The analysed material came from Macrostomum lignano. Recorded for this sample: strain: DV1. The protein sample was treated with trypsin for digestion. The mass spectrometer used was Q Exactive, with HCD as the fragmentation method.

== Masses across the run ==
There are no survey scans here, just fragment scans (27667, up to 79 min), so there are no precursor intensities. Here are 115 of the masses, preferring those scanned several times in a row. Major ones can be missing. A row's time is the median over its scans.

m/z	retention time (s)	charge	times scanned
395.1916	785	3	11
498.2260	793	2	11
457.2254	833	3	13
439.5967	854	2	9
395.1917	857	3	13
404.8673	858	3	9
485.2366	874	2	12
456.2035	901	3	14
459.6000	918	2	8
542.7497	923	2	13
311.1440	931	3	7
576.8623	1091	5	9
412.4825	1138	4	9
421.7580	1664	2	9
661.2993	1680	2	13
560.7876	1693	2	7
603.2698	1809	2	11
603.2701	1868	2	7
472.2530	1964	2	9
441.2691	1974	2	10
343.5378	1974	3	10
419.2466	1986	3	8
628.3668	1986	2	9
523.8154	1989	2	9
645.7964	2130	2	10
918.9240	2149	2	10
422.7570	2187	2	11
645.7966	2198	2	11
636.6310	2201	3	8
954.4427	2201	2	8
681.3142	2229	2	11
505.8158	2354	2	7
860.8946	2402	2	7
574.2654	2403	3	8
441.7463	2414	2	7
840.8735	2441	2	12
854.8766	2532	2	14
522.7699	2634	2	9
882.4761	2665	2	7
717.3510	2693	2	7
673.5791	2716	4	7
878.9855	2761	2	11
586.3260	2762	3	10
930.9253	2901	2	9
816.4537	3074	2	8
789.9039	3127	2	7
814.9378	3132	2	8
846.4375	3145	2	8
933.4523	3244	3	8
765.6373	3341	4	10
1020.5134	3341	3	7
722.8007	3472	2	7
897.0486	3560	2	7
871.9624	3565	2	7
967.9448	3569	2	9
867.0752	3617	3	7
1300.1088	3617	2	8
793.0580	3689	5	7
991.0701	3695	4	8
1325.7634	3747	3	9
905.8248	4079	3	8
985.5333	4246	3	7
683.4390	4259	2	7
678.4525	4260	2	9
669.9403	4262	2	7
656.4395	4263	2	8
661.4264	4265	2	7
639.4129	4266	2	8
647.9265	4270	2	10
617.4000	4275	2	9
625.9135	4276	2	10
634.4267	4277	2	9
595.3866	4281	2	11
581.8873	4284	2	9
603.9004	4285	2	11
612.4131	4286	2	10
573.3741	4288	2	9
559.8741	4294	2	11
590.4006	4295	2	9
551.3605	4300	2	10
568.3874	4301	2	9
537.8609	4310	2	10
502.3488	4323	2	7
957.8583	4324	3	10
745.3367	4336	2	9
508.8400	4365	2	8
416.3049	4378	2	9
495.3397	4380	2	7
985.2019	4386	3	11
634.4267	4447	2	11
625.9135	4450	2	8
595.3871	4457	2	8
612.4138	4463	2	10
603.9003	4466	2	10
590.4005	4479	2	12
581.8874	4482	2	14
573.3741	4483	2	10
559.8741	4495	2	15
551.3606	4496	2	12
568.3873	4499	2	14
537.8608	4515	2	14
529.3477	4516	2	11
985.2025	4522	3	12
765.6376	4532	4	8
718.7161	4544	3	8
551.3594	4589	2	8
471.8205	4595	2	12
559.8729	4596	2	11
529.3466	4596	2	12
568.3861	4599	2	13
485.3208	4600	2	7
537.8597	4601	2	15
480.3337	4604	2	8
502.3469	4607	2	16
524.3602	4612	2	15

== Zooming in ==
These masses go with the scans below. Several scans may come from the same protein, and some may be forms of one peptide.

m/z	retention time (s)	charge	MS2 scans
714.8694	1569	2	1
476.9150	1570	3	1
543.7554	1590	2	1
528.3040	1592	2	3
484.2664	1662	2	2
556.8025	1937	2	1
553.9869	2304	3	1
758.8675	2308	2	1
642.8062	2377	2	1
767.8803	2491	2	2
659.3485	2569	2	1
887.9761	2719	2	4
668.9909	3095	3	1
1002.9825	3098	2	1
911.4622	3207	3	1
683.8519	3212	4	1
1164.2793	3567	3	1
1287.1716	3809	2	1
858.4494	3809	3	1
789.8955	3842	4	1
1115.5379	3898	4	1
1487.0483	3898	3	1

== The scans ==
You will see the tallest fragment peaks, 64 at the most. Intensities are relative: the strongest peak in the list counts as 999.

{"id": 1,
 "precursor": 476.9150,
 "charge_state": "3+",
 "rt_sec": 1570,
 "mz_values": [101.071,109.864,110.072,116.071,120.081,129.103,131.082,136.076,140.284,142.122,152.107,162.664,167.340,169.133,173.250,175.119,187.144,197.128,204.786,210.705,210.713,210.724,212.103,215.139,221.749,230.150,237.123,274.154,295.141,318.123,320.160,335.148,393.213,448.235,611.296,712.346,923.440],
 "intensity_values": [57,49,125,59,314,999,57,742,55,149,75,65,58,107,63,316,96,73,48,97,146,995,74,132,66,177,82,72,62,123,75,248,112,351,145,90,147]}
Suggested sequence: LTKYPNTYIC(cam)R, probability 0.99
From: Uncharacterized protein (BOX15_Mlig007627g1, A0A267ENW8)
Ions assigned:
| m/z | ion |
|---|---|
| 175.12 | y1 |
| 335.15 | y2 |
| 448.24 | y3 |
| 611.30 | y4 |
| 712.35 | y5 |
| 923.44 | y7 |
| 215.14 | b2 |
| 318.12 | y2-NH3 |
| 197.13 | b2-H2O |
| 187.14 | a2 |
| 393.21 | internal TKY |
| 136.08 | imm Y |

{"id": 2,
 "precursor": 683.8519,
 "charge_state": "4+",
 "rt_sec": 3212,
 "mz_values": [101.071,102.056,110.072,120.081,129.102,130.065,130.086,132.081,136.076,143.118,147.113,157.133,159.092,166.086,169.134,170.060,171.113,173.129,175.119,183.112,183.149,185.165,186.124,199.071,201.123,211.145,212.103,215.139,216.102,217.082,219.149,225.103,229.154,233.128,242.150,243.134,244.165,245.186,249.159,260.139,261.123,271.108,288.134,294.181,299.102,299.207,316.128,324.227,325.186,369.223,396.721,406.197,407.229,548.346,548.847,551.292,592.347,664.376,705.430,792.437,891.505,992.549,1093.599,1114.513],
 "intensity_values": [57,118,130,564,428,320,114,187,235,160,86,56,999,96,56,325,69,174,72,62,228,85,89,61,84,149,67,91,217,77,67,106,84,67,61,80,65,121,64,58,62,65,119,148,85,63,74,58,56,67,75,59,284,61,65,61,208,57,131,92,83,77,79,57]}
Suggested sequence: WEGLEDEVDKDIPITTWLGKPYK, probability 0.90
From: Uncharacterized protein (BOX15_Mlig007627g1, A0A267ENW8)
Ions assigned:
| m/z | ion |
|---|---|
| 147.11 | y1 |
| 407.23 | y3 |
| 592.35 | y5 |
| 705.43 | y6 |
| 891.51 | y7 |
| 992.55 | y8 |
| 1093.60 | y9 |
| 316.13 | b2 |
| 129.10 | y1-H2O |
| 130.09 | y1-NH3 |
| 288.13 | a2 |
| 299.21 | internal LGK |
| 324.23 | internal IPI |
| 102.06 | imm E |
| 136.08 | imm Y |
| 159.09 | imm W |

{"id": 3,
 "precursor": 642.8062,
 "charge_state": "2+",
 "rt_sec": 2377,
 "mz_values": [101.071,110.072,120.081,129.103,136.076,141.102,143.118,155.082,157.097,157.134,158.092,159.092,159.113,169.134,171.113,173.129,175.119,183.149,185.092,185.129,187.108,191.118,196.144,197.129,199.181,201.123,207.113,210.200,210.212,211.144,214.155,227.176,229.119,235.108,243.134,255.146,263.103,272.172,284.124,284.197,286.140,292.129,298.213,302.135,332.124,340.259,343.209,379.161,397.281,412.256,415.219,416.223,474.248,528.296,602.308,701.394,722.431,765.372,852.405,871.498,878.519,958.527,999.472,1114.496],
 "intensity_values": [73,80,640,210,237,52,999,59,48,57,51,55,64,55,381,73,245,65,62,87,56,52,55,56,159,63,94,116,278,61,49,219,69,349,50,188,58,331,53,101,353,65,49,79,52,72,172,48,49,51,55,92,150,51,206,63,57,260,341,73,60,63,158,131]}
Suggested sequence: GLDFSYQMAPR, probability 0.99
From: Phospholipase B-like (BOX15_Mlig010955g1, A0A267GU40)
Ions assigned:
| m/z | ion |
|---|---|
| 175.12 | y1 |
| 272.17 | y2 |
| 343.21 | y3 |
| 474.25 | y4 |
| 602.31 | y5 |
| 765.37 | y6 |
| 852.41 | y7 |
| 999.47 | y8 |
| 1114.50 | y9 |
| 171.11 | b2 |
| 286.14 | b3 |
| 158.09 | y1-NH3 |
| 255.15 | y2-NH3 |
| 143.12 | a2 |
| 201.12 | internal LD-CO |
| 207.11 | internal FS-CO |
| 229.12 | internal LD |
| 235.11 | internal FS |
| 263.10 | internal DF |
| 292.13 | internal YQ |
| 379.16 | internal SYQ |
| 101.07 | imm Q |
| 120.08 | imm F |
| 136.08 | imm Y |

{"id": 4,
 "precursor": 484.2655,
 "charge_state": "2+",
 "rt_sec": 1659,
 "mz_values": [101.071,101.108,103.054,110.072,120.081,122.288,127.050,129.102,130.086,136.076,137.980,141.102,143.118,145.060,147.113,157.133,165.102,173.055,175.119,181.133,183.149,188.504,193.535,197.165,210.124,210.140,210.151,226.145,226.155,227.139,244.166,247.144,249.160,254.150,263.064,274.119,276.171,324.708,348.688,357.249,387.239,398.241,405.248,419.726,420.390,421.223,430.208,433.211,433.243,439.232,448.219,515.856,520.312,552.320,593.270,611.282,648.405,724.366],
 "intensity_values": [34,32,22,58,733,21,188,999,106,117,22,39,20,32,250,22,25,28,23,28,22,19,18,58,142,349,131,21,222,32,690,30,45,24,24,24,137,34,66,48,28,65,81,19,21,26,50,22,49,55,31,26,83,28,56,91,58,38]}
Suggested sequence: GDFKYLPK, probability 0.99
From: Uncharacterized protein (BOX15_Mlig007627g1, A0A267ENW8)
Ions assigned:
| m/z | ion |
|---|---|
| 147.11 | y1 |
| 244.17 | y2 |
| 357.25 | y3 |
| 520.31 | y4 |
| 648.41 | y5 |
| 324.71 | y5²⁺ |
| 398.24 | y6²⁺ |
| 173.06 | b2 |
| 448.22 | b4 |
| 611.28 | b5 |
| 724.37 | b6 |
| 129.10 | y1-H2O |
| 130.09 | y1-NH3 |
| 226.16 | y2-H2O |
| 227.14 | y2-NH3 |
| 430.21 | b4-H2O |
| 593.27 | b5-H2O |
| 145.06 | a2 |
| 276.17 | internal FK |
| 405.25 | internal KYL |
| 439.23 | internal FKY |
| 552.32 | internal FKYL |
| 101.11 | imm K |
| 120.08 | imm F |
| 136.08 | imm Y |

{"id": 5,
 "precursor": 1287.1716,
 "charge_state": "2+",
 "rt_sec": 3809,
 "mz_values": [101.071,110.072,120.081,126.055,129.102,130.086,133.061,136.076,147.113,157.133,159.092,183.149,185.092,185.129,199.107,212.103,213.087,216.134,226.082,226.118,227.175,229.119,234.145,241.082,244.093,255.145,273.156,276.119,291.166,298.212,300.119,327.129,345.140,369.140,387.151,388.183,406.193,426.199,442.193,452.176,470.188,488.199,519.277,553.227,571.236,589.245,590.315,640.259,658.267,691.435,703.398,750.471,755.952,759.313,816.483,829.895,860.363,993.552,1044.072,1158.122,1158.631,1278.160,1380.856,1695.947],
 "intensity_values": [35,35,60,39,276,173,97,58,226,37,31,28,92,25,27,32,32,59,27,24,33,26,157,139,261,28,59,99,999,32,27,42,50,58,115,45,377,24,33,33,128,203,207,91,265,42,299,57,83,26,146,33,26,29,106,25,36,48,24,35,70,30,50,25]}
Suggested sequence: (ac)-TDQTTSTTGEEPLRVVLLAIDGSK, probability 0.99
From: UspA domain-containing protein (BOX15_Mlig010515g1, A0A267FZA7)
Ions assigned:
| m/z | ion |
|---|---|
| 147.11 | y1 |
| 234.15 | y2 |
| 291.17 | y3 |
| 406.19 | y4 |
| 519.28 | y5 |
| 590.32 | y6 |
| 703.40 | y7 |
| 816.48 | y8 |
| 1380.86 | y13 |
| 1158.12 | y22²⁺ |
| 387.15 | b3 |
| 488.20 | b4 |
| 589.25 | b5 |
| 829.90 | b15²⁺ |
| 129.10 | y1-H2O |
| 130.09 | y1-NH3 |
| 216.13 | y2-H2O |
| 273.16 | y3-H2O |
| 388.18 | y4-H2O |
| 241.08 | b2-H2O |
| 369.14 | b3-H2O |
| 470.19 | b4-H2O |
| 571.24 | b5-H2O |
| 658.27 | b6-H2O |
| 759.31 | b7-H2O |
| 860.36 | b8-H2O |
| 1278.16 | parent-H2O²⁺ |
| 157.13 | internal LA-CO |
| 185.13 | internal LA |
| 227.18 | internal LL |
| 229.12 | internal ID |
| 244.09 | internal DQ |
| 298.21 | internal LLA |
| 327.13 | internal DQT-H2O |
| 345.14 | internal DQT |
| 101.07 | imm Q |
| 1158.63 | y22²⁺ isotope |

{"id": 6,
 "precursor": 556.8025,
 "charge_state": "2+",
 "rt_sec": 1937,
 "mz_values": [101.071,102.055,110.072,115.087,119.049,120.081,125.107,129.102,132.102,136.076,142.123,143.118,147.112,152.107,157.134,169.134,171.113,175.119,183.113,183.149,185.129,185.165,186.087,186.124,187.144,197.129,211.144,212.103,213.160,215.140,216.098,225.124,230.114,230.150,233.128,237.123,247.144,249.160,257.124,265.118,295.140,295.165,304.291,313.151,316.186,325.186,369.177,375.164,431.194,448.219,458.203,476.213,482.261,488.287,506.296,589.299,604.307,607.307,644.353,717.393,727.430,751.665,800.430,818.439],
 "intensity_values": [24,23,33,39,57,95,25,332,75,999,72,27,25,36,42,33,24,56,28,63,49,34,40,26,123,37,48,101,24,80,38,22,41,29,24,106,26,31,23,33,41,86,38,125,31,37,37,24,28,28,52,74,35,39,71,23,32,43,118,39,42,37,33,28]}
Relative to scan 1, the neutral mass is about 316.13 Da lighter. Recurring here: scan 1's b2. Moved by the same mass: scan 1's y3 to 132.10 (y1 here), y4 to 295.17 (y2 here), y7 to 607.31 (y5 here).
Suggested sequence: LTKYPNTYI, probability 0.98
From: Uncharacterized protein (BOX15_Mlig007627g1, A0A267ENW8)
Ions assigned:
| m/z | ion |
|---|---|
| 132.10 | y1 |
| 295.17 | y2 |
| 607.31 | y5 |
| 215.14 | b2 |
| 506.30 | b4 |
| 717.39 | b6 |
| 818.44 | b7 |
| 589.30 | y5-H2O |
| 197.13 | b2-H2O |
| 488.29 | b4-H2O |
| 800.43 | b7-H2O |
| 187.14 | a2 |
| 212.10 | internal PN |
| 216.10 | internal NT |
| 230.15 | internal TK |
| 237.12 | internal TY-CO |
| 265.12 | internal TY |
| 295.14 | internal PNT-H2O |
| 313.15 | internal PNT |
| 375.16 | internal YPN |
| 476.21 | internal YPNT |
| 136.08 | imm Y |

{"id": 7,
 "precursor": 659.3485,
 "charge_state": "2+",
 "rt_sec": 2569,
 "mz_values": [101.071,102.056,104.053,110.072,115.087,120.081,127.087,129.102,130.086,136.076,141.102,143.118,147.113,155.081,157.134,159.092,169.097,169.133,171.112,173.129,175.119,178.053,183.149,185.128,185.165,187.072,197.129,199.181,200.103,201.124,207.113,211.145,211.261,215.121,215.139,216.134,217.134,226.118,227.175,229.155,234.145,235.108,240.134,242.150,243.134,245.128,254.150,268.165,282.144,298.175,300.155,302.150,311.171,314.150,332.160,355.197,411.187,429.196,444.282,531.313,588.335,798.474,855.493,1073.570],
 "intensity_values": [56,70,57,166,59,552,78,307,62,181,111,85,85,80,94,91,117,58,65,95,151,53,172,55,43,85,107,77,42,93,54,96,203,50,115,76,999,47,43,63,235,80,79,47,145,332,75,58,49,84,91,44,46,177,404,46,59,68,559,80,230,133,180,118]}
Suggested sequence: PFSMGPIGSPLSK, probability 0.99
From: Uncharacterized protein (BOX15_Mlig007627g1, A0A267ENW8)
Ions assigned:
| m/z | ion |
|---|---|
| 147.11 | y1 |
| 234.15 | y2 |
| 444.28 | y4 |
| 531.31 | y5 |
| 588.34 | y6 |
| 798.47 | y8 |
| 855.49 | y9 |
| 1073.57 | y11 |
| 245.13 | b2 |
| 332.16 | b3 |
| 129.10 | y1-H2O |
| 130.09 | y1-NH3 |
| 216.13 | y2-H2O |
| 314.15 | b3-H2O |
| 217.13 | a2 |
| 127.09 | internal GP-CO |
| 143.12 | internal IG-CO |
| 155.08 | internal GP |
| 171.11 | internal IG |
| 173.13 | internal LS-CO |
| 183.15 | internal PI-CO |
| 201.12 | internal LS |
| 207.11 | internal FS-CO |
| 211.15 | internal PI |
| 235.11 | internal FS |
| 268.17 | internal GPI |
| 298.18 | internal SPL |
| 355.20 | internal PIGS |
| 104.05 | imm M |
| 120.08 | imm F |

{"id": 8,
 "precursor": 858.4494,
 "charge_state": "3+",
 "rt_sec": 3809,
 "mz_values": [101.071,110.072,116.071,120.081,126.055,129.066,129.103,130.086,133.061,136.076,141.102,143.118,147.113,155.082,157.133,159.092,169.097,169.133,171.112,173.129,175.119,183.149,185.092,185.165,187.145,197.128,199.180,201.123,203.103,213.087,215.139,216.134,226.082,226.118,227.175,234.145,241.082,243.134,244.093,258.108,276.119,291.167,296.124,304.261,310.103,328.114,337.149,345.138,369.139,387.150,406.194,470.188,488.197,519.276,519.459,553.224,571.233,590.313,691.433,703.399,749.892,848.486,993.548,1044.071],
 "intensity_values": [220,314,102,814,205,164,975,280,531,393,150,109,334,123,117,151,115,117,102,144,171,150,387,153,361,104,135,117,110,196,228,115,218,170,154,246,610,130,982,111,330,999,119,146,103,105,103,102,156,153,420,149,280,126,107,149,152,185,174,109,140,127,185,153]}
The same neutral mass as scan 5, at another charge and at about the same time. Shared peaks include that scan's b4, y1, y2, y3, y4, y5, y6 and y7.
Suggested sequence: (ac)-TDQTTSTTGEEPLRVVLLAIDGSK, probability 0.90
From: UspA domain-containing protein (BOX15_Mlig010515g1, A0A267FZA7)
Ions assigned:
| m/z | ion |
|---|---|
| 147.11 | y1 |
| 234.15 | y2 |
| 291.17 | y3 |
| 406.19 | y4 |
| 519.28 | y5 |
| 590.31 | y6 |
| 703.40 | y7 |
| 848.49 | y16²⁺ |
| 387.15 | b3 |
| 488.20 | b4 |
| 129.10 | y1-H2O |
| 130.09 | y1-NH3 |
| 216.13 | y2-H2O |
| 241.08 | b2-H2O |
| 369.14 | b3-H2O |
| 470.19 | b4-H2O |
| 571.23 | b5-H2O |
| 116.07 | a1 |
| 345.14 | internal DQT |
| 101.07 | imm Q |

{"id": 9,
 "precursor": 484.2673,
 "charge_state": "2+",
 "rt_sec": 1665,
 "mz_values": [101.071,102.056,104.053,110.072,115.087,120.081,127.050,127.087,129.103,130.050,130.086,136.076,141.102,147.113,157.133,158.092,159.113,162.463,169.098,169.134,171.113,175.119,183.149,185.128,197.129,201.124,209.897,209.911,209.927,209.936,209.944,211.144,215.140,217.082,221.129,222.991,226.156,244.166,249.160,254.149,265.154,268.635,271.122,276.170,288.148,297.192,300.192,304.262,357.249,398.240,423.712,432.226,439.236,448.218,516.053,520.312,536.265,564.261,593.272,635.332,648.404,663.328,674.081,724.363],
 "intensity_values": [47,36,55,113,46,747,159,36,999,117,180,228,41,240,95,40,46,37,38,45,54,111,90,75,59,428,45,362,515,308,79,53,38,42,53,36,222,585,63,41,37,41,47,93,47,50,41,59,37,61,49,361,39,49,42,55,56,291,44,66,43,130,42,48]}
Same precursor as scan 4 and at about the same time. Shared peaks include that scan's b4, b6, y1, y2, y3, y4, y5 and y6²⁺.
Suggested sequence: GDFKYLPK, probability 0.99
From: Uncharacterized protein (BOX15_Mlig007627g1, A0A267ENW8)
Ions assigned:
| m/z | ion |
|---|---|
| 147.11 | y1 |
| 244.17 | y2 |
| 357.25 | y3 |
| 520.31 | y4 |
| 648.40 | y5 |
| 398.24 | y6²⁺ |
| 448.22 | b4 |
| 724.36 | b6 |
| 129.10 | y1-H2O |
| 130.09 | y1-NH3 |
| 226.16 | y2-H2O |
| 593.27 | b5-H2O |
| 120.08 | imm F |
| 136.08 | imm Y |

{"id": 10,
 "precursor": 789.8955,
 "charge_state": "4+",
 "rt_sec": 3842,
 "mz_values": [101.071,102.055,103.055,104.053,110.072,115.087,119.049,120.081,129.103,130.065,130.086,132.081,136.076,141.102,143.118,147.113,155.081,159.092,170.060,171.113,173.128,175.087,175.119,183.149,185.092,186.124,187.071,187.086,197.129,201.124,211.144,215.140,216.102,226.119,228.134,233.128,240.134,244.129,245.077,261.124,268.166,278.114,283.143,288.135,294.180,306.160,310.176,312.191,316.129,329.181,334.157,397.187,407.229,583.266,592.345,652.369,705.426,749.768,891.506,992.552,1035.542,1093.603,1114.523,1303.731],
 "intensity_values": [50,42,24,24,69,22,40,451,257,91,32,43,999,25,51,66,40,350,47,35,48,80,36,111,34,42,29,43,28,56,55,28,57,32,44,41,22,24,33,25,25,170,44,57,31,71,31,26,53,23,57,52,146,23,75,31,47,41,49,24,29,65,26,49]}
Relative to scan 2, the neutral mass is about 424.17 Da heavier. The peaks in common include scan 2's y1, y3, y5, y6, y7, y8 and y9.
Suggested sequence: GGYFWEGLEDEVDKDIPITTWLGKPYK, probability 0.90
From: Uncharacterized protein (BOX15_Mlig007627g1, A0A267ENW8)
Ions assigned:
| m/z | ion |
|---|---|
| 147.11 | y1 |
| 310.18 | y2 |
| 407.23 | y3 |
| 268.17 | y4²⁺ |
| 592.35 | y5 |
| 705.43 | y6 |
| 891.51 | y7 |
| 992.55 | y8 |
| 1093.60 | y9 |
| 1303.73 | y11 |
| 652.37 | y11²⁺ |
| 278.11 | b3 |
| 129.10 | y1-H2O |
| 130.09 | y1-NH3 |
| 143.12 | internal GL-CO |
| 171.11 | internal GL |
| 183.15 | internal IP-CO |
| 186.12 | internal GK |
| 187.07 | internal EG |
| 197.13 | internal IT-H2O |
| 211.14 | internal IP |
| 215.14 | internal IT |
| 233.13 | internal PY-CO |
| 244.13 | internal DK |
| 245.08 | internal ED |
| 261.12 | internal PY |
| 288.14 | internal TW |
| 294.18 | internal PIT-H2O |
| 306.16 | internal FW-CO |
| 312.19 | internal PIT |
| 316.13 | internal WE |
| 334.16 | internal FW |
| 102.06 | imm E |
| 120.08 | imm F |
| 136.08 | imm Y |
| 159.09 | imm W |

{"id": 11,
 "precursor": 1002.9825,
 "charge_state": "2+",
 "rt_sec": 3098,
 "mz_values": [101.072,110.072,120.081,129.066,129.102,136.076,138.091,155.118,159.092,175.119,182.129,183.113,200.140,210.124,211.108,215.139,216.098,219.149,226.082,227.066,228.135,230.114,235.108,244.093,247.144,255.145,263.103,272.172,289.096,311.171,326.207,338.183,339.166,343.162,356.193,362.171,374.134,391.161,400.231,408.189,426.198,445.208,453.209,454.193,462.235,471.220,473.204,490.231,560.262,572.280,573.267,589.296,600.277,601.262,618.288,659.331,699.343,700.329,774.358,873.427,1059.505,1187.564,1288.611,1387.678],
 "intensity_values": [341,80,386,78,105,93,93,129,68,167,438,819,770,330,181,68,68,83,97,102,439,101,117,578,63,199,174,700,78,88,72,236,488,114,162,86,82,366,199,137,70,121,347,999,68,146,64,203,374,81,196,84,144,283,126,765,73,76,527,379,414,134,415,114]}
Suggested sequence: QVQDFVTQWVDVC(cam)QPR, probability 0.99
From: Uncharacterized protein (BOX15_Mlig007627g1, A0A267ENW8)
Ions assigned:
| m/z | ion |
|---|---|
| 175.12 | y1 |
| 272.17 | y2 |
| 400.23 | y3 |
| 560.26 | y4 |
| 659.33 | y5 |
| 774.36 | y6 |
| 873.43 | y7 |
| 1059.51 | y8 |
| 1187.56 | y9 |
| 1288.61 | y10 |
| 1387.68 | y11 |
| 228.14 | b2 |
| 356.19 | b3 |
| 471.22 | b4 |
| 618.29 | b5 |
| 255.15 | y2-NH3 |
| 210.12 | b2-H2O |
| 211.11 | b2-NH3 |
| 338.18 | b3-H2O |
| 339.17 | b3-NH3 |
| 453.21 | b4-H2O |
| 454.19 | b4-NH3 |
| 600.28 | b5-H2O |
| 601.26 | b5-NH3 |
| 699.34 | b6-H2O |
| 700.33 | b6-NH3 |
| 101.07 | a1 |
| 200.14 | a2 |
| 216.10 | internal QD-CO |
| 219.15 | internal FV-CO |
| 230.11 | internal TQ |
| 235.11 | internal DF-CO |
| 244.09 | internal QD |
| 247.14 | internal FV |
| 263.10 | internal DF |
| 289.10 | internal C(cam)Q |
| 343.16 | internal VQD |
| 362.17 | internal DFV |
| 391.16 | internal QDF |
| 490.23 | internal VQDF |
| 120.08 | imm F |
| 159.09 | imm W |

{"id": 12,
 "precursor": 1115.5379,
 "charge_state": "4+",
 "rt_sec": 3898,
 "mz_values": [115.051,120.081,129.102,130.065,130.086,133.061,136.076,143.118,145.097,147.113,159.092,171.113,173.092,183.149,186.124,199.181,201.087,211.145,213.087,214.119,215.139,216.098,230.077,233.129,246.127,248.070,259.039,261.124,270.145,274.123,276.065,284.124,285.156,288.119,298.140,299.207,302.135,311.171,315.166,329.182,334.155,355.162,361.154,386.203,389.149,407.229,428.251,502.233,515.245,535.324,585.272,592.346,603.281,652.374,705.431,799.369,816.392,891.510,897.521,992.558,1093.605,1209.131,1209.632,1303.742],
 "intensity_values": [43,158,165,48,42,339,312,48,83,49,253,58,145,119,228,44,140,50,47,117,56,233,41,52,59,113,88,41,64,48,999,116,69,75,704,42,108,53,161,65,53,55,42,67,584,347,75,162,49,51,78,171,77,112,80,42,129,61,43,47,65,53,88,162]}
Relative to scan 10, the neutral mass is about 1302.57 Da heavier. Shared peaks include that scan's y3, y5, y6, y7, y8, y9, y11 and y11²⁺.
Suggested sequence: DC(cam)ILTNVAETADGGYFWEGLEDEVDKDIPITTWLGKPYK, probability 0.90
From: Uncharacterized protein (BOX15_Mlig007627g1, A0A267ENW8)
Ions assigned:
| m/z | ion |
|---|---|
| 147.11 | y1 |
| 407.23 | y3 |
| 535.32 | y4 |
| 592.35 | y5 |
| 705.43 | y6 |
| 891.51 | y7 |
| 992.56 | y8 |
| 1093.61 | y9 |
| 1303.74 | y11 |
| 652.37 | y11²⁺ |
| 1209.13 | y21²⁺ |
| 276.07 | b2 |
| 389.15 | b3 |
| 502.23 | b4 |
| 603.28 | b5 |
| 816.39 | b7 |
| 129.10 | y1-H2O |
| 130.09 | y1-NH3 |
| 585.27 | b5-H2O |
| 799.37 | b7-NH3 |
| 248.07 | a2 |
| 361.15 | a3 |
| 115.05 | internal GG |
| 143.12 | internal VA-CO |
| 145.10 | internal TA-CO |
| 171.11 | internal VA |
| 173.09 | internal TA |
| 183.15 | internal IP-CO |
| 186.12 | internal GK |
| 201.09 | internal AE |
| 211.15 | internal IP |
| 214.12 | internal NV |
| 215.14 | internal LT |
| 216.10 | internal TN |
| 230.08 | internal DGG |
| 233.13 | internal PY-CO |
| 246.13 | internal C(cam)I-CO |
| 261.12 | internal PY |
| 274.12 | internal C(cam)I |
| 284.12 | internal AET-H2O |
| 285.16 | internal NVA |
| 288.12 | internal TAD |
| 299.21 | internal LGK |
| 302.14 | internal AET |
| 311.17 | internal LTN-H2O |
| 315.17 | internal TNV |
| 329.18 | internal LTN |
| 334.16 | internal FW |
| 386.20 | internal TNVA |
| 428.25 | internal LTNV |
| 120.08 | imm F |
| 136.08 | imm Y |
| 159.09 | imm W |
| 1209.63 | y21²⁺ isotope |

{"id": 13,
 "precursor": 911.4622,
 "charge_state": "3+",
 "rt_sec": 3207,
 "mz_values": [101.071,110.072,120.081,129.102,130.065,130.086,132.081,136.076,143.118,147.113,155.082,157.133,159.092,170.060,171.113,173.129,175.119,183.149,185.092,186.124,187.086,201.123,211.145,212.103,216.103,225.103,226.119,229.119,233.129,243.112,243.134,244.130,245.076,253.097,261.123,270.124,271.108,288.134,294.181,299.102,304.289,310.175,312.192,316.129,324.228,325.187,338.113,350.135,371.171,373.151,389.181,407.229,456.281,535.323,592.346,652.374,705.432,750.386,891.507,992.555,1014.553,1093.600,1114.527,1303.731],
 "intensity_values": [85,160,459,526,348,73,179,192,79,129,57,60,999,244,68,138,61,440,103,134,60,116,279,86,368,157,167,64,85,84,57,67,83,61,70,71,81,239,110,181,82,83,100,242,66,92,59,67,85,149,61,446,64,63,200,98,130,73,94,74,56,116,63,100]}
The same neutral mass as scan 2, at another charge and at about the same time. The peaks in common include that scan's b2, y1, y3, y5, y6, y7, y8 and y9.
Suggested sequence: WEGLEDEVDKDIPITTWLGKPYK, probability 0.99
From: Uncharacterized protein (BOX15_Mlig007627g1, A0A267ENW8)
Ions assigned:
| m/z | ion |
|---|---|
| 147.11 | y1 |
| 310.18 | y2 |
| 407.23 | y3 |
| 535.32 | y4 |
| 592.35 | y5 |
| 705.43 | y6 |
| 891.51 | y7 |
| 992.56 | y8 |
| 1093.60 | y9 |
| 1303.73 | y11 |
| 652.37 | y11²⁺ |
| 316.13 | b2 |
| 373.15 | b3 |
| 129.10 | y1-H2O |
| 130.09 | y1-NH3 |
| 288.13 | a2 |
| 294.18 | internal PIT-H2O |
| 312.19 | internal PIT |
| 324.23 | internal IPI |
| 371.17 | internal TTW-H2O |
| 389.18 | internal TTW |
| 136.08 | imm Y |
| 159.09 | imm W |

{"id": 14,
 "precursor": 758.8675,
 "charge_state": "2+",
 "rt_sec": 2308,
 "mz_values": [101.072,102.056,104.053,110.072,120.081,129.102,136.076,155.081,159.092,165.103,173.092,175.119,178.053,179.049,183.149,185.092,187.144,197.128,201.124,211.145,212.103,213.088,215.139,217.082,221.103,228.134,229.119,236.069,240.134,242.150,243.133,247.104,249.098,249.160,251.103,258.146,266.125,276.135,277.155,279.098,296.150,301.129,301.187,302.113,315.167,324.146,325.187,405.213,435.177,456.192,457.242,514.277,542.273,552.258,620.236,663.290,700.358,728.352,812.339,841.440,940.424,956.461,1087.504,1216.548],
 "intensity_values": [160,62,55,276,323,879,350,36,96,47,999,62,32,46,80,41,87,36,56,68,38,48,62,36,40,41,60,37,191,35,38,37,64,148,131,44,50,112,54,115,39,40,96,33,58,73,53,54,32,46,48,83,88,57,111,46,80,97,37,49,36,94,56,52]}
Suggested sequence: YLQHWLDMEKPG, probability 0.99
From: Uncharacterized protein (BOX15_Mlig007627g1, A0A267ENW8)
Ions assigned:
| m/z | ion |
|---|---|
| 173.09 | y2 |
| 301.19 | y3 |
| 277.16 | b2 |
| 405.21 | b3 |
| 542.27 | b4 |
| 728.35 | b5 |
| 841.44 | b6 |
| 956.46 | b7 |
| 1087.50 | b8 |
| 1216.55 | b9 |
| 155.08 | y2-H2O |
| 249.16 | a2 |
| 514.28 | a4 |
| 700.36 | a5 |
| 552.26 | internal HWLD |
| 101.07 | imm Q |
| 102.06 | imm E |
| 104.05 | imm M |
| 110.07 | imm H |
| 136.08 | imm Y |
| 159.09 | imm W |

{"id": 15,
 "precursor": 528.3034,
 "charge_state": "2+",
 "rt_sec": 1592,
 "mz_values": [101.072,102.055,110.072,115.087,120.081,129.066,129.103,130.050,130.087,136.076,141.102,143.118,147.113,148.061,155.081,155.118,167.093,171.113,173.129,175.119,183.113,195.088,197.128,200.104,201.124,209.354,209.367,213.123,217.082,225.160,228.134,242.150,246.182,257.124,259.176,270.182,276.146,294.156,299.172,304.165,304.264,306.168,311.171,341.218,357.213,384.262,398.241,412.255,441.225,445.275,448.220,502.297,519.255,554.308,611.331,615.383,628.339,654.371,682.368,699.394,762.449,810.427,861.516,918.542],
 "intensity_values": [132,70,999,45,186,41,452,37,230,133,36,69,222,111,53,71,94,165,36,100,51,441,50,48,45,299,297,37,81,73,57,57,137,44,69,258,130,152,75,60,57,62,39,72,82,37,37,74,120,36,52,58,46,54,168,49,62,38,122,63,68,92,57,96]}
Suggested sequence: HGVFLGAQVK, probability 0.99
From: Uncharacterized protein (BOX15_Mlig007627g1, A0A267ENW8)
Ions assigned:
| m/z | ion |
|---|---|
| 147.11 | y1 |
| 246.18 | y2 |
| 445.28 | y4 |
| 502.30 | y5 |
| 615.38 | y6 |
| 762.45 | y7 |
| 861.52 | y8 |
| 918.54 | y9 |
| 195.09 | b2 |
| 294.16 | b3 |
| 441.23 | b4 |
| 554.31 | b5 |
| 611.33 | b6 |
| 306.17 | b6²⁺ |
| 682.37 | b7 |
| 810.43 | b8 |
| 129.10 | y1-H2O |
| 130.09 | y1-NH3 |
| 357.21 | y3-NH3 |
| 276.15 | b3-H2O |
| 167.09 | a2 |
| 654.37 | a7 |
| 129.07 | internal GA |
| 143.12 | internal LG-CO |
| 171.11 | internal LG |
| 200.10 | internal AQ |
| 228.13 | internal QV |
| 242.15 | internal LGA |
| 257.12 | internal GAQ |
| 299.17 | internal AQV |
| 304.17 | internal GVF |
| 101.07 | imm Q |
| 110.07 | imm H |
| 120.08 | imm F |

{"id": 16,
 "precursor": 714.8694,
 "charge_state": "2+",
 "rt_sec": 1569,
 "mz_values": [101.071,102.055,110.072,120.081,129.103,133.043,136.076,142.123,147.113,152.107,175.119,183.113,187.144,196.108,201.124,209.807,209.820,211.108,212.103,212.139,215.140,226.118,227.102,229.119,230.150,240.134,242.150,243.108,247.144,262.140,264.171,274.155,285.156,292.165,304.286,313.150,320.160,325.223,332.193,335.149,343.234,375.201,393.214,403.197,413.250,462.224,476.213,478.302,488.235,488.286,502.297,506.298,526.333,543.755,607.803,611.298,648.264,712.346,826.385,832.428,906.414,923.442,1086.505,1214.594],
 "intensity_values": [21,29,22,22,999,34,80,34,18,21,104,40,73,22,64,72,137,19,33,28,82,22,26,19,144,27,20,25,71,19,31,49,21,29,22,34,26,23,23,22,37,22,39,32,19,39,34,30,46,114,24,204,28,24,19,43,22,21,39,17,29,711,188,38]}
Same neutral mass as scan 1, in a different charge state and at about the same time. Recurring here: scan 1's b2, y1, y2, y4, y5 and y7.
Suggested sequence: LTKYPNTYIC(cam)R, probability 0.99
From: Uncharacterized protein (BOX15_Mlig007627g1, A0A267ENW8)
Ions assigned:
| m/z | ion |
|---|---|
| 175.12 | y1 |
| 335.15 | y2 |
| 611.30 | y4 |
| 712.35 | y5 |
| 826.39 | y6 |
| 923.44 | y7 |
| 462.22 | y7²⁺ |
| 1086.51 | y8 |
| 543.76 | y8²⁺ |
| 1214.59 | y9 |
| 607.80 | y9²⁺ |
| 215.14 | b2 |
| 343.23 | b3 |
| 506.30 | b4 |
| 906.41 | y7-NH3 |
| 325.22 | b3-H2O |
| 488.29 | b4-H2O |
| 187.14 | a2 |
| 478.30 | a4 |
| 212.10 | internal PN |
| 212.14 | internal TK-H2O |
| 230.15 | internal TK |
| 264.17 | internal KY-CO |
| 292.17 | internal KY |
| 313.15 | internal PNT |
| 375.20 | internal TKY-H2O |
| 393.21 | internal TKY |
| 476.21 | internal YPNT |
| 133.04 | imm C(cam) |
| 136.08 | imm Y |

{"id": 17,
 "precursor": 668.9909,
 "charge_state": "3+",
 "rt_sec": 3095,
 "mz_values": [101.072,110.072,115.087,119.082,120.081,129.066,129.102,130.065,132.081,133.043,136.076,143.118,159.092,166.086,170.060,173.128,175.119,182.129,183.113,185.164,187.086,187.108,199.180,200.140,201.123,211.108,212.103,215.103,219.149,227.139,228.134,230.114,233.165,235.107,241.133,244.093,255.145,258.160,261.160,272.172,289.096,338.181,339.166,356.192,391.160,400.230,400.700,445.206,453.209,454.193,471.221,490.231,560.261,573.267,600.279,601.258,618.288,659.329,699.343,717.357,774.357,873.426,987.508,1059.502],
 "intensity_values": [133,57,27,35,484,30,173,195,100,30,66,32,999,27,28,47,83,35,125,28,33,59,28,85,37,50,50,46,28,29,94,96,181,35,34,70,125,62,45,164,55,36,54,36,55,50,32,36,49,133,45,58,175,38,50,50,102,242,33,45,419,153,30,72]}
The same neutral mass as scan 11, at another charge and at about the same time. The peaks in common include scan 11's y1, y2, y3, y4, y5, y6, y7 and y8.
Suggested sequence: QVQDFVTQWVDVC(cam)QPR, probability 0.99
From: Uncharacterized protein (BOX15_Mlig007627g1, A0A267ENW8)
Ions assigned:
| m/z | ion |
|---|---|
| 175.12 | y1 |
| 272.17 | y2 |
| 400.23 | y3 |
| 560.26 | y4 |
| 659.33 | y5 |
| 774.36 | y6 |
| 873.43 | y7 |
| 1059.50 | y8 |
| 228.13 | b2 |
| 356.19 | b3 |
| 471.22 | b4 |
| 618.29 | b5 |
| 717.36 | b6 |
| 255.15 | y2-NH3 |
| 211.11 | b2-NH3 |
| 338.18 | b3-H2O |
| 339.17 | b3-NH3 |
| 453.21 | b4-H2O |
| 454.19 | b4-NH3 |
| 600.28 | b5-H2O |
| 601.26 | b5-NH3 |
| 699.34 | b6-H2O |
| 101.07 | a1 |
| 200.14 | a2 |
| 173.13 | internal VT-CO |
| 183.11 | internal VT-H2O |
| 187.11 | internal VD-CO |
| 201.12 | internal VT |
| 212.10 | internal TQ-H2O |
| 215.10 | internal VD |
| 230.11 | internal TQ |
| 244.09 | internal QD |
| 289.10 | internal C(cam)Q |
| 391.16 | internal QDF |
| 490.23 | internal VQDF |
| 120.08 | imm F |
| 133.04 | imm C(cam) |
| 159.09 | imm W |

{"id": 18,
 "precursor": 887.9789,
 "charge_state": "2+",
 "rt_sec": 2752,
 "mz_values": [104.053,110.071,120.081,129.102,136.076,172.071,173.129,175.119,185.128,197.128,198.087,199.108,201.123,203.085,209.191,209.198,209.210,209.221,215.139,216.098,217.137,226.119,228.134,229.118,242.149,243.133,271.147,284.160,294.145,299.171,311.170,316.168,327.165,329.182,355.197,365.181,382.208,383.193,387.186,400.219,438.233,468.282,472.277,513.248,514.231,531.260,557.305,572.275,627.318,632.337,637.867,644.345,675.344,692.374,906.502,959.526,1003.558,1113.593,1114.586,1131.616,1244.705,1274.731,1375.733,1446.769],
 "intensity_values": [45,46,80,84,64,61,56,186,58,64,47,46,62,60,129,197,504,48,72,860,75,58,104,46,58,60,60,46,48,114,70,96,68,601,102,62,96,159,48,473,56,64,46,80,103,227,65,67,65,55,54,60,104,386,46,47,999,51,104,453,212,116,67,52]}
Suggested sequence: TNLAMIQPTLPGYTVR, probability 0.99
From: Uncharacterized protein (BOX15_Mlig007627g1, A0A267ENW8)
Ions assigned:
| m/z | ion |
|---|---|
| 175.12 | y1 |
| 692.37 | y6 |
| 906.50 | y8 |
| 1003.56 | y9 |
| 1131.62 | y10 |
| 1244.71 | y11 |
| 1375.73 | y12 |
| 1446.77 | y13 |
| 216.10 | b2 |
| 329.18 | b3 |
| 400.22 | b4 |
| 531.26 | b5 |
| 644.35 | b6 |
| 675.34 | y6-NH3 |
| 1114.59 | y10-NH3 |
| 557.31 | y10-H2O²⁺ |
| 198.09 | b2-H2O |
| 311.17 | b3-H2O |
| 382.21 | b4-H2O |
| 383.19 | b4-NH3 |
| 513.25 | b5-H2O |
| 514.23 | b5-NH3 |
| 627.32 | b6-NH3 |
| 173.13 | internal TV-CO |
| 185.13 | internal LA |
| 197.13 | internal TL-H2O |
| 199.11 | internal PT |
| 201.12 | internal TV |
| 203.09 | internal AM |
| 215.14 | internal TL |
| 226.12 | internal QP |
| 228.13 | internal NL |
| 242.15 | internal IQ |
| 299.17 | internal NLA |
| 316.17 | internal LAM |
| 327.17 | internal QPT |
| 104.05 | imm M |
| 136.08 | imm Y |

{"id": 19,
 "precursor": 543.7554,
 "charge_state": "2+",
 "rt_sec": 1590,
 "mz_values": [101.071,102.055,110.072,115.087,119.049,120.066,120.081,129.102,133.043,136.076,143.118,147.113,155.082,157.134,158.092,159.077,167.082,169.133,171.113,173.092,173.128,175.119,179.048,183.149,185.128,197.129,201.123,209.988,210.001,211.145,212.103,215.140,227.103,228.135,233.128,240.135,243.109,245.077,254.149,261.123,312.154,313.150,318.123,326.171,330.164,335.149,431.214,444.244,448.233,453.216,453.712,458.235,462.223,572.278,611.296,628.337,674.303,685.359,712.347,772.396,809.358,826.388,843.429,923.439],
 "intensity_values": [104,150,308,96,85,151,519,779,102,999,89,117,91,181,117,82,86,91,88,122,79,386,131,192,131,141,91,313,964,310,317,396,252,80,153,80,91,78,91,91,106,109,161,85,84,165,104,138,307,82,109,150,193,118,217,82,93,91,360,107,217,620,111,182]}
Against scan 1, the neutral mass is about 342.23 Da lighter. Shared peaks include scan 1's y1, y2, y3, y4, y5 and y7.
Suggested sequence: YPNTYIC(cam)R, probability 0.99
From: Uncharacterized protein (BOX15_Mlig007627g1, A0A267ENW8)
Ions assigned:
| m/z | ion |
|---|---|
| 175.12 | y1 |
| 335.15 | y2 |
| 448.23 | y3 |
| 611.30 | y4 |
| 712.35 | y5 |
| 826.39 | y6 |
| 923.44 | y7 |
| 462.22 | y7²⁺ |
| 261.12 | b2 |
| 158.09 | y1-NH3 |
| 318.12 | y2-NH3 |
| 809.36 | y6-NH3 |
| 453.22 | y7-H2O²⁺ |
| 453.71 | y7-NH3²⁺ |
| 243.11 | b2-H2O |
| 233.13 | a2 |
| 313.15 | internal PNT |
| 133.04 | imm C(cam) |
| 136.08 | imm Y |

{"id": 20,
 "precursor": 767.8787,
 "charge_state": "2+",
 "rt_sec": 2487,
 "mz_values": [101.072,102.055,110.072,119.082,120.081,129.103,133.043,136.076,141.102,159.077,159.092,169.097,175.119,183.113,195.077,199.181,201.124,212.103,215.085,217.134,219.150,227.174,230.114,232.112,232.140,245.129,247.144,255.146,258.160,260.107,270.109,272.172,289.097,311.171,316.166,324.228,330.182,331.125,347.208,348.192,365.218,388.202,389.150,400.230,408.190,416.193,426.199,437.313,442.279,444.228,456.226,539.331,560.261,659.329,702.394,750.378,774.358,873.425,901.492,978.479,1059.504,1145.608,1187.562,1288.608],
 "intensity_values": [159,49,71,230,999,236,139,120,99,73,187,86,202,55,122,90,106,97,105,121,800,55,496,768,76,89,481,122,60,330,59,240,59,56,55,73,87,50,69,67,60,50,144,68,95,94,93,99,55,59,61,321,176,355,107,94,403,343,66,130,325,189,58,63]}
Relative to scan 11, this peptide measures about 470.21 Da lighter. Recurring here: that scan's y3, y4, y5, y6, y7, y8, y9 and y10.
Suggested sequence: FVTQWVDVC(cam)QPR, probability 0.99
From: Uncharacterized protein (BOX15_Mlig007627g1, A0A267ENW8)
Ions assigned:
| m/z | ion |
|---|---|
| 175.12 | y1 |
| 272.17 | y2 |
| 400.23 | y3 |
| 560.26 | y4 |
| 659.33 | y5 |
| 774.36 | y6 |
| 873.43 | y7 |
| 1059.50 | y8 |
| 1187.56 | y9 |
| 1288.61 | y10 |
| 247.14 | b2 |
| 348.19 | b3 |
| 255.15 | y2-NH3 |
| 330.18 | b3-H2O |
| 219.15 | a2 |
| 183.11 | internal VT-H2O |
| 201.12 | internal VT |
| 212.10 | internal TQ-H2O |
| 230.11 | internal TQ |
| 232.11 | internal VC(cam)-CO |
| 260.11 | internal VC(cam) |
| 289.10 | internal C(cam)Q |
| 416.19 | internal TQW |
| 101.07 | imm Q |
| 120.08 | imm F |
| 133.04 | imm C(cam) |
| 159.09 | imm W |

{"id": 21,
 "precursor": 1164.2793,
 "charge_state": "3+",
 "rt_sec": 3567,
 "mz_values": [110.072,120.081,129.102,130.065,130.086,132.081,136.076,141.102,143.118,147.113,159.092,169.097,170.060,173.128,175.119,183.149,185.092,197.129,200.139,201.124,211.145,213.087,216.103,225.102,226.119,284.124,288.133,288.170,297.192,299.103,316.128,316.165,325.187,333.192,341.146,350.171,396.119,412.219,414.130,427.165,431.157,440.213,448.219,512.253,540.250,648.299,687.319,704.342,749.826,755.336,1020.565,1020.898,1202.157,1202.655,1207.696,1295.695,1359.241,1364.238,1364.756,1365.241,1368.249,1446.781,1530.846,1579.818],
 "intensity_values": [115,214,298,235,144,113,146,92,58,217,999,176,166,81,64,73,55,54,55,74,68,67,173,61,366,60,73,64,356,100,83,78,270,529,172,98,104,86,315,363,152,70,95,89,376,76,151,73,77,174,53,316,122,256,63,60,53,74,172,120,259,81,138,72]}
Suggested sequence: WEDPAGVPISGIIFGGRRPEGVPLVIEAEDWK picked at isotope +1, probability 0.60
From: Uncharacterized protein (BOX15_Mlig007627g1, A0A267ENW8), if the peptide is right
Ions assigned:
| m/z | ion |
|---|---|
| 147.11 | y1 |
| 333.19 | y2 |
| 448.22 | y3 |
| 648.30 | y5 |
| 1368.25 | y25²⁺ |
| 1020.57 | y29³⁺ |
| 316.13 | b2 |
| 431.16 | b3 |
| 755.34 | b7 |
| 129.10 | y1-H2O |
| 130.09 | y1-NH3 |
| 316.17 | y2-NH3 |
| 216.10 | y3-NH3²⁺ |
| 1359.24 | y25-H2O²⁺ |
| 288.13 | a2 |
| 226.12 | internal PAG |
| 284.12 | internal DPA |
| 325.19 | internal PAGV |
| 341.15 | internal DPAG |
| 120.08 | imm F |
| 159.09 | imm W |
| 1020.90 | y29³⁺ isotope |

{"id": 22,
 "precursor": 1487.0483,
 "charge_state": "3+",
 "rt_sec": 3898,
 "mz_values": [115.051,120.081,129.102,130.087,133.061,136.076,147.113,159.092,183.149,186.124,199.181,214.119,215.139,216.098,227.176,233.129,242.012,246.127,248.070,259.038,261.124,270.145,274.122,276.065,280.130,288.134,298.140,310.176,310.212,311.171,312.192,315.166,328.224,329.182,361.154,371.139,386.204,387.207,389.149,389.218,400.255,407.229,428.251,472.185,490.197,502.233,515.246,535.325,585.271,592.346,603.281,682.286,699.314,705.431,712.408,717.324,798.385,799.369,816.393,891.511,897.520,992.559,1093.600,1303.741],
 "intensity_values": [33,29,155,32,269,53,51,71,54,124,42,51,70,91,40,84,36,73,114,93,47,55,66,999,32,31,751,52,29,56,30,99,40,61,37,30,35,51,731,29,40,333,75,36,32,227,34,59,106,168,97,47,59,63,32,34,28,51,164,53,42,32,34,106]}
Same neutral mass as scan 12, in a different charge state and at about the same time. The peaks in common include that scan's y3, y4, y5, y6, y7, y8, y9 and y11.
Suggested sequence: DC(cam)ILTNVAETADGGYFWEGLEDEVDKDIPITTWLGKPYK, probability 0.90
From: Uncharacterized protein (BOX15_Mlig007627g1, A0A267ENW8)
Ions assigned:
| m/z | ion |
|---|---|
| 147.11 | y1 |
| 310.18 | y2 |
| 407.23 | y3 |
| 535.33 | y4 |
| 592.35 | y5 |
| 705.43 | y6 |
| 891.51 | y7 |
| 992.56 | y8 |
| 1093.60 | y9 |
| 1303.74 | y11 |
| 276.07 | b2 |
| 389.15 | b3 |
| 502.23 | b4 |
| 603.28 | b5 |
| 717.32 | b6 |
| 816.39 | b7 |
| 129.10 | y1-H2O |
| 130.09 | y1-NH3 |
| 389.22 | y3-H2O |
| 371.14 | b3-H2O |
| 585.27 | b5-H2O |
| 699.31 | b6-H2O |
| 798.39 | b7-H2O |
| 799.37 | b7-NH3 |
| 248.07 | a2 |
| 361.15 | a3 |
| 115.05 | internal GG |
| 186.12 | internal GK |
| 199.18 | internal IL-CO |
| 214.12 | internal NV |
| 215.14 | internal LT |
| 216.10 | internal TN |
| 227.18 | internal IL |
| 233.13 | internal PY-CO |
| 246.13 | internal C(cam)I-CO |
| 261.12 | internal PY |
| 274.12 | internal C(cam)I |
| 288.13 | internal TW |
| 310.21 | internal ILT-H2O |
| 311.17 | internal LTN-H2O |
| 312.19 | internal PIT |
| 315.17 | internal TNV |
| 328.22 | internal ILT |
| 329.18 | internal LTN |
| 386.20 | internal TNVA |
| 387.21 | internal C(cam)IL |
| 428.25 | internal LTNV |
| 712.41 | internal PITTWL |
| 120.08 | imm F |
| 136.08 | imm Y |
| 159.09 | imm W |

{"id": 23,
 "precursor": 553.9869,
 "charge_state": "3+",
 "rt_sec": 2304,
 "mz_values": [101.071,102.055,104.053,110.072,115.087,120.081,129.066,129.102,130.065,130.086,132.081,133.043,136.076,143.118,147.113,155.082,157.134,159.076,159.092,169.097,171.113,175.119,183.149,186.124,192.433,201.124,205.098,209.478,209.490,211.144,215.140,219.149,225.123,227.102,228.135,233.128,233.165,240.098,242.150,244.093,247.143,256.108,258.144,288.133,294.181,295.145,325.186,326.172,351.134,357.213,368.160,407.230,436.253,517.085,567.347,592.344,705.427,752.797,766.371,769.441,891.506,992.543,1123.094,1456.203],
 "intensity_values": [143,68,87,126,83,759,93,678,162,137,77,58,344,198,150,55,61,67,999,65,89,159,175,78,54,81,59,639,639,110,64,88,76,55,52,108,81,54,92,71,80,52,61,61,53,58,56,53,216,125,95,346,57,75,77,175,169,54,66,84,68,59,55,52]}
Against scan 13, this peptide measures about 1072.43 Da lighter. Recurring here: scan 13's y1, y3, y5, y6, y7 and y8.
Suggested sequence: KDIPITTWLGKPYK, probability 0.99
From: Uncharacterized protein (BOX15_Mlig007627g1, A0A267ENW8)
Ions assigned:
| m/z | ion |
|---|---|
| 147.11 | y1 |
| 407.23 | y3 |
| 592.34 | y5 |
| 705.43 | y6 |
| 891.51 | y7 |
| 992.54 | y8 |
| 357.21 | b3 |
| 567.35 | b5 |
| 769.44 | b7 |
| 129.10 | y1-H2O |
| 130.09 | y1-NH3 |
| 227.10 | b2-NH3 |
| 436.25 | b4-H2O |
| 326.17 | internal DIP |
| 136.08 | imm Y |
| 159.09 | imm W |

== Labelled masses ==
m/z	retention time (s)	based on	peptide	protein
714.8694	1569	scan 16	LTKYPNTYIC(cam)R	Uncharacterized protein (A0A267ENW8)
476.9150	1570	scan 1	LTKYPNTYIC(cam)R	Uncharacterized protein (A0A267ENW8)
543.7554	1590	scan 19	YPNTYIC(cam)R	Uncharacterized protein (A0A267ENW8)
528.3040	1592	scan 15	HGVFLGAQVK	Uncharacterized protein (A0A267ENW8)
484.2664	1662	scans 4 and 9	GDFKYLPK	Uncharacterized protein (A0A267ENW8)
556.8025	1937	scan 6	LTKYPNTYI	Uncharacterized protein (A0A267ENW8)
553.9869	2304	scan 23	KDIPITTWLGKPYK	Uncharacterized protein (A0A267ENW8)
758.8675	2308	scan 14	YLQHWLDMEKPG	Uncharacterized protein (A0A267ENW8)
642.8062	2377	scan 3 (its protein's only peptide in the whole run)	GLDFSYQMAPR	Phospholipase B-like (A0A267GU40) (rests on one peptide)
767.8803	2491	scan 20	FVTQWVDVC(cam)QPR	Uncharacterized protein (A0A267ENW8)
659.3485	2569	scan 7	PFSMGPIGSPLSK	Uncharacterized protein (A0A267ENW8)
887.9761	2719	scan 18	TNLAMIQPTLPGYTVR	Uncharacterized protein (A0A267ENW8)
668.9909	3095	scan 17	QVQDFVTQWVDVC(cam)QPR	Uncharacterized protein (A0A267ENW8)
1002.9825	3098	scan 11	QVQDFVTQWVDVC(cam)QPR	Uncharacterized protein (A0A267ENW8)
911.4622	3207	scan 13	WEGLEDEVDKDIPITTWLGKPYK	Uncharacterized protein (A0A267ENW8)
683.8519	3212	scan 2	WEGLEDEVDKDIPITTWLGKPYK	Uncharacterized protein (A0A267ENW8)
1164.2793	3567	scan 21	WEDPAGVPISGIIFGGRRPEGVPLVIEAEDWK picked at isotope +1 (uncertain)	Uncharacterized protein (A0A267ENW8), if the peptide is right
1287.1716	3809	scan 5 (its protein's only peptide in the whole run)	(ac)-TDQTTSTTGEEPLRVVLLAIDGSK	UspA domain-containing protein (A0A267FZA7) (rests on one peptide)
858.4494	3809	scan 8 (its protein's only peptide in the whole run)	(ac)-TDQTTSTTGEEPLRVVLLAIDGSK	UspA domain-containing protein (A0A267FZA7) (rests on one peptide)
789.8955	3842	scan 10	GGYFWEGLEDEVDKDIPITTWLGKPYK	Uncharacterized protein (A0A267ENW8)
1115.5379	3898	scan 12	DC(cam)ILTNVAETADGGYFWEGLEDEVDKDIPITTWLGKPYK	Uncharacterized protein (A0A267ENW8)
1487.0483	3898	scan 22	DC(cam)ILTNVAETADGGYFWEGLEDEVDKDIPITTWLGKPYK	Uncharacterized protein (A0A267ENW8)

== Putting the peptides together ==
- Scans 1, 2, 4, 6, 7, 9, 10, 11, 12, 13, 14, 15, 16, 17, 18, 19, 20, 22 and 23: 14 peptides of Uncharacterized protein (BOX15_Mlig007627g1, A0A267ENW8). These scans cover residues 27-50, 78-88, 153-165, 301-316, 364-402, 464-473 and 505-516 of its 633 residues. Scan 21 may belong here too.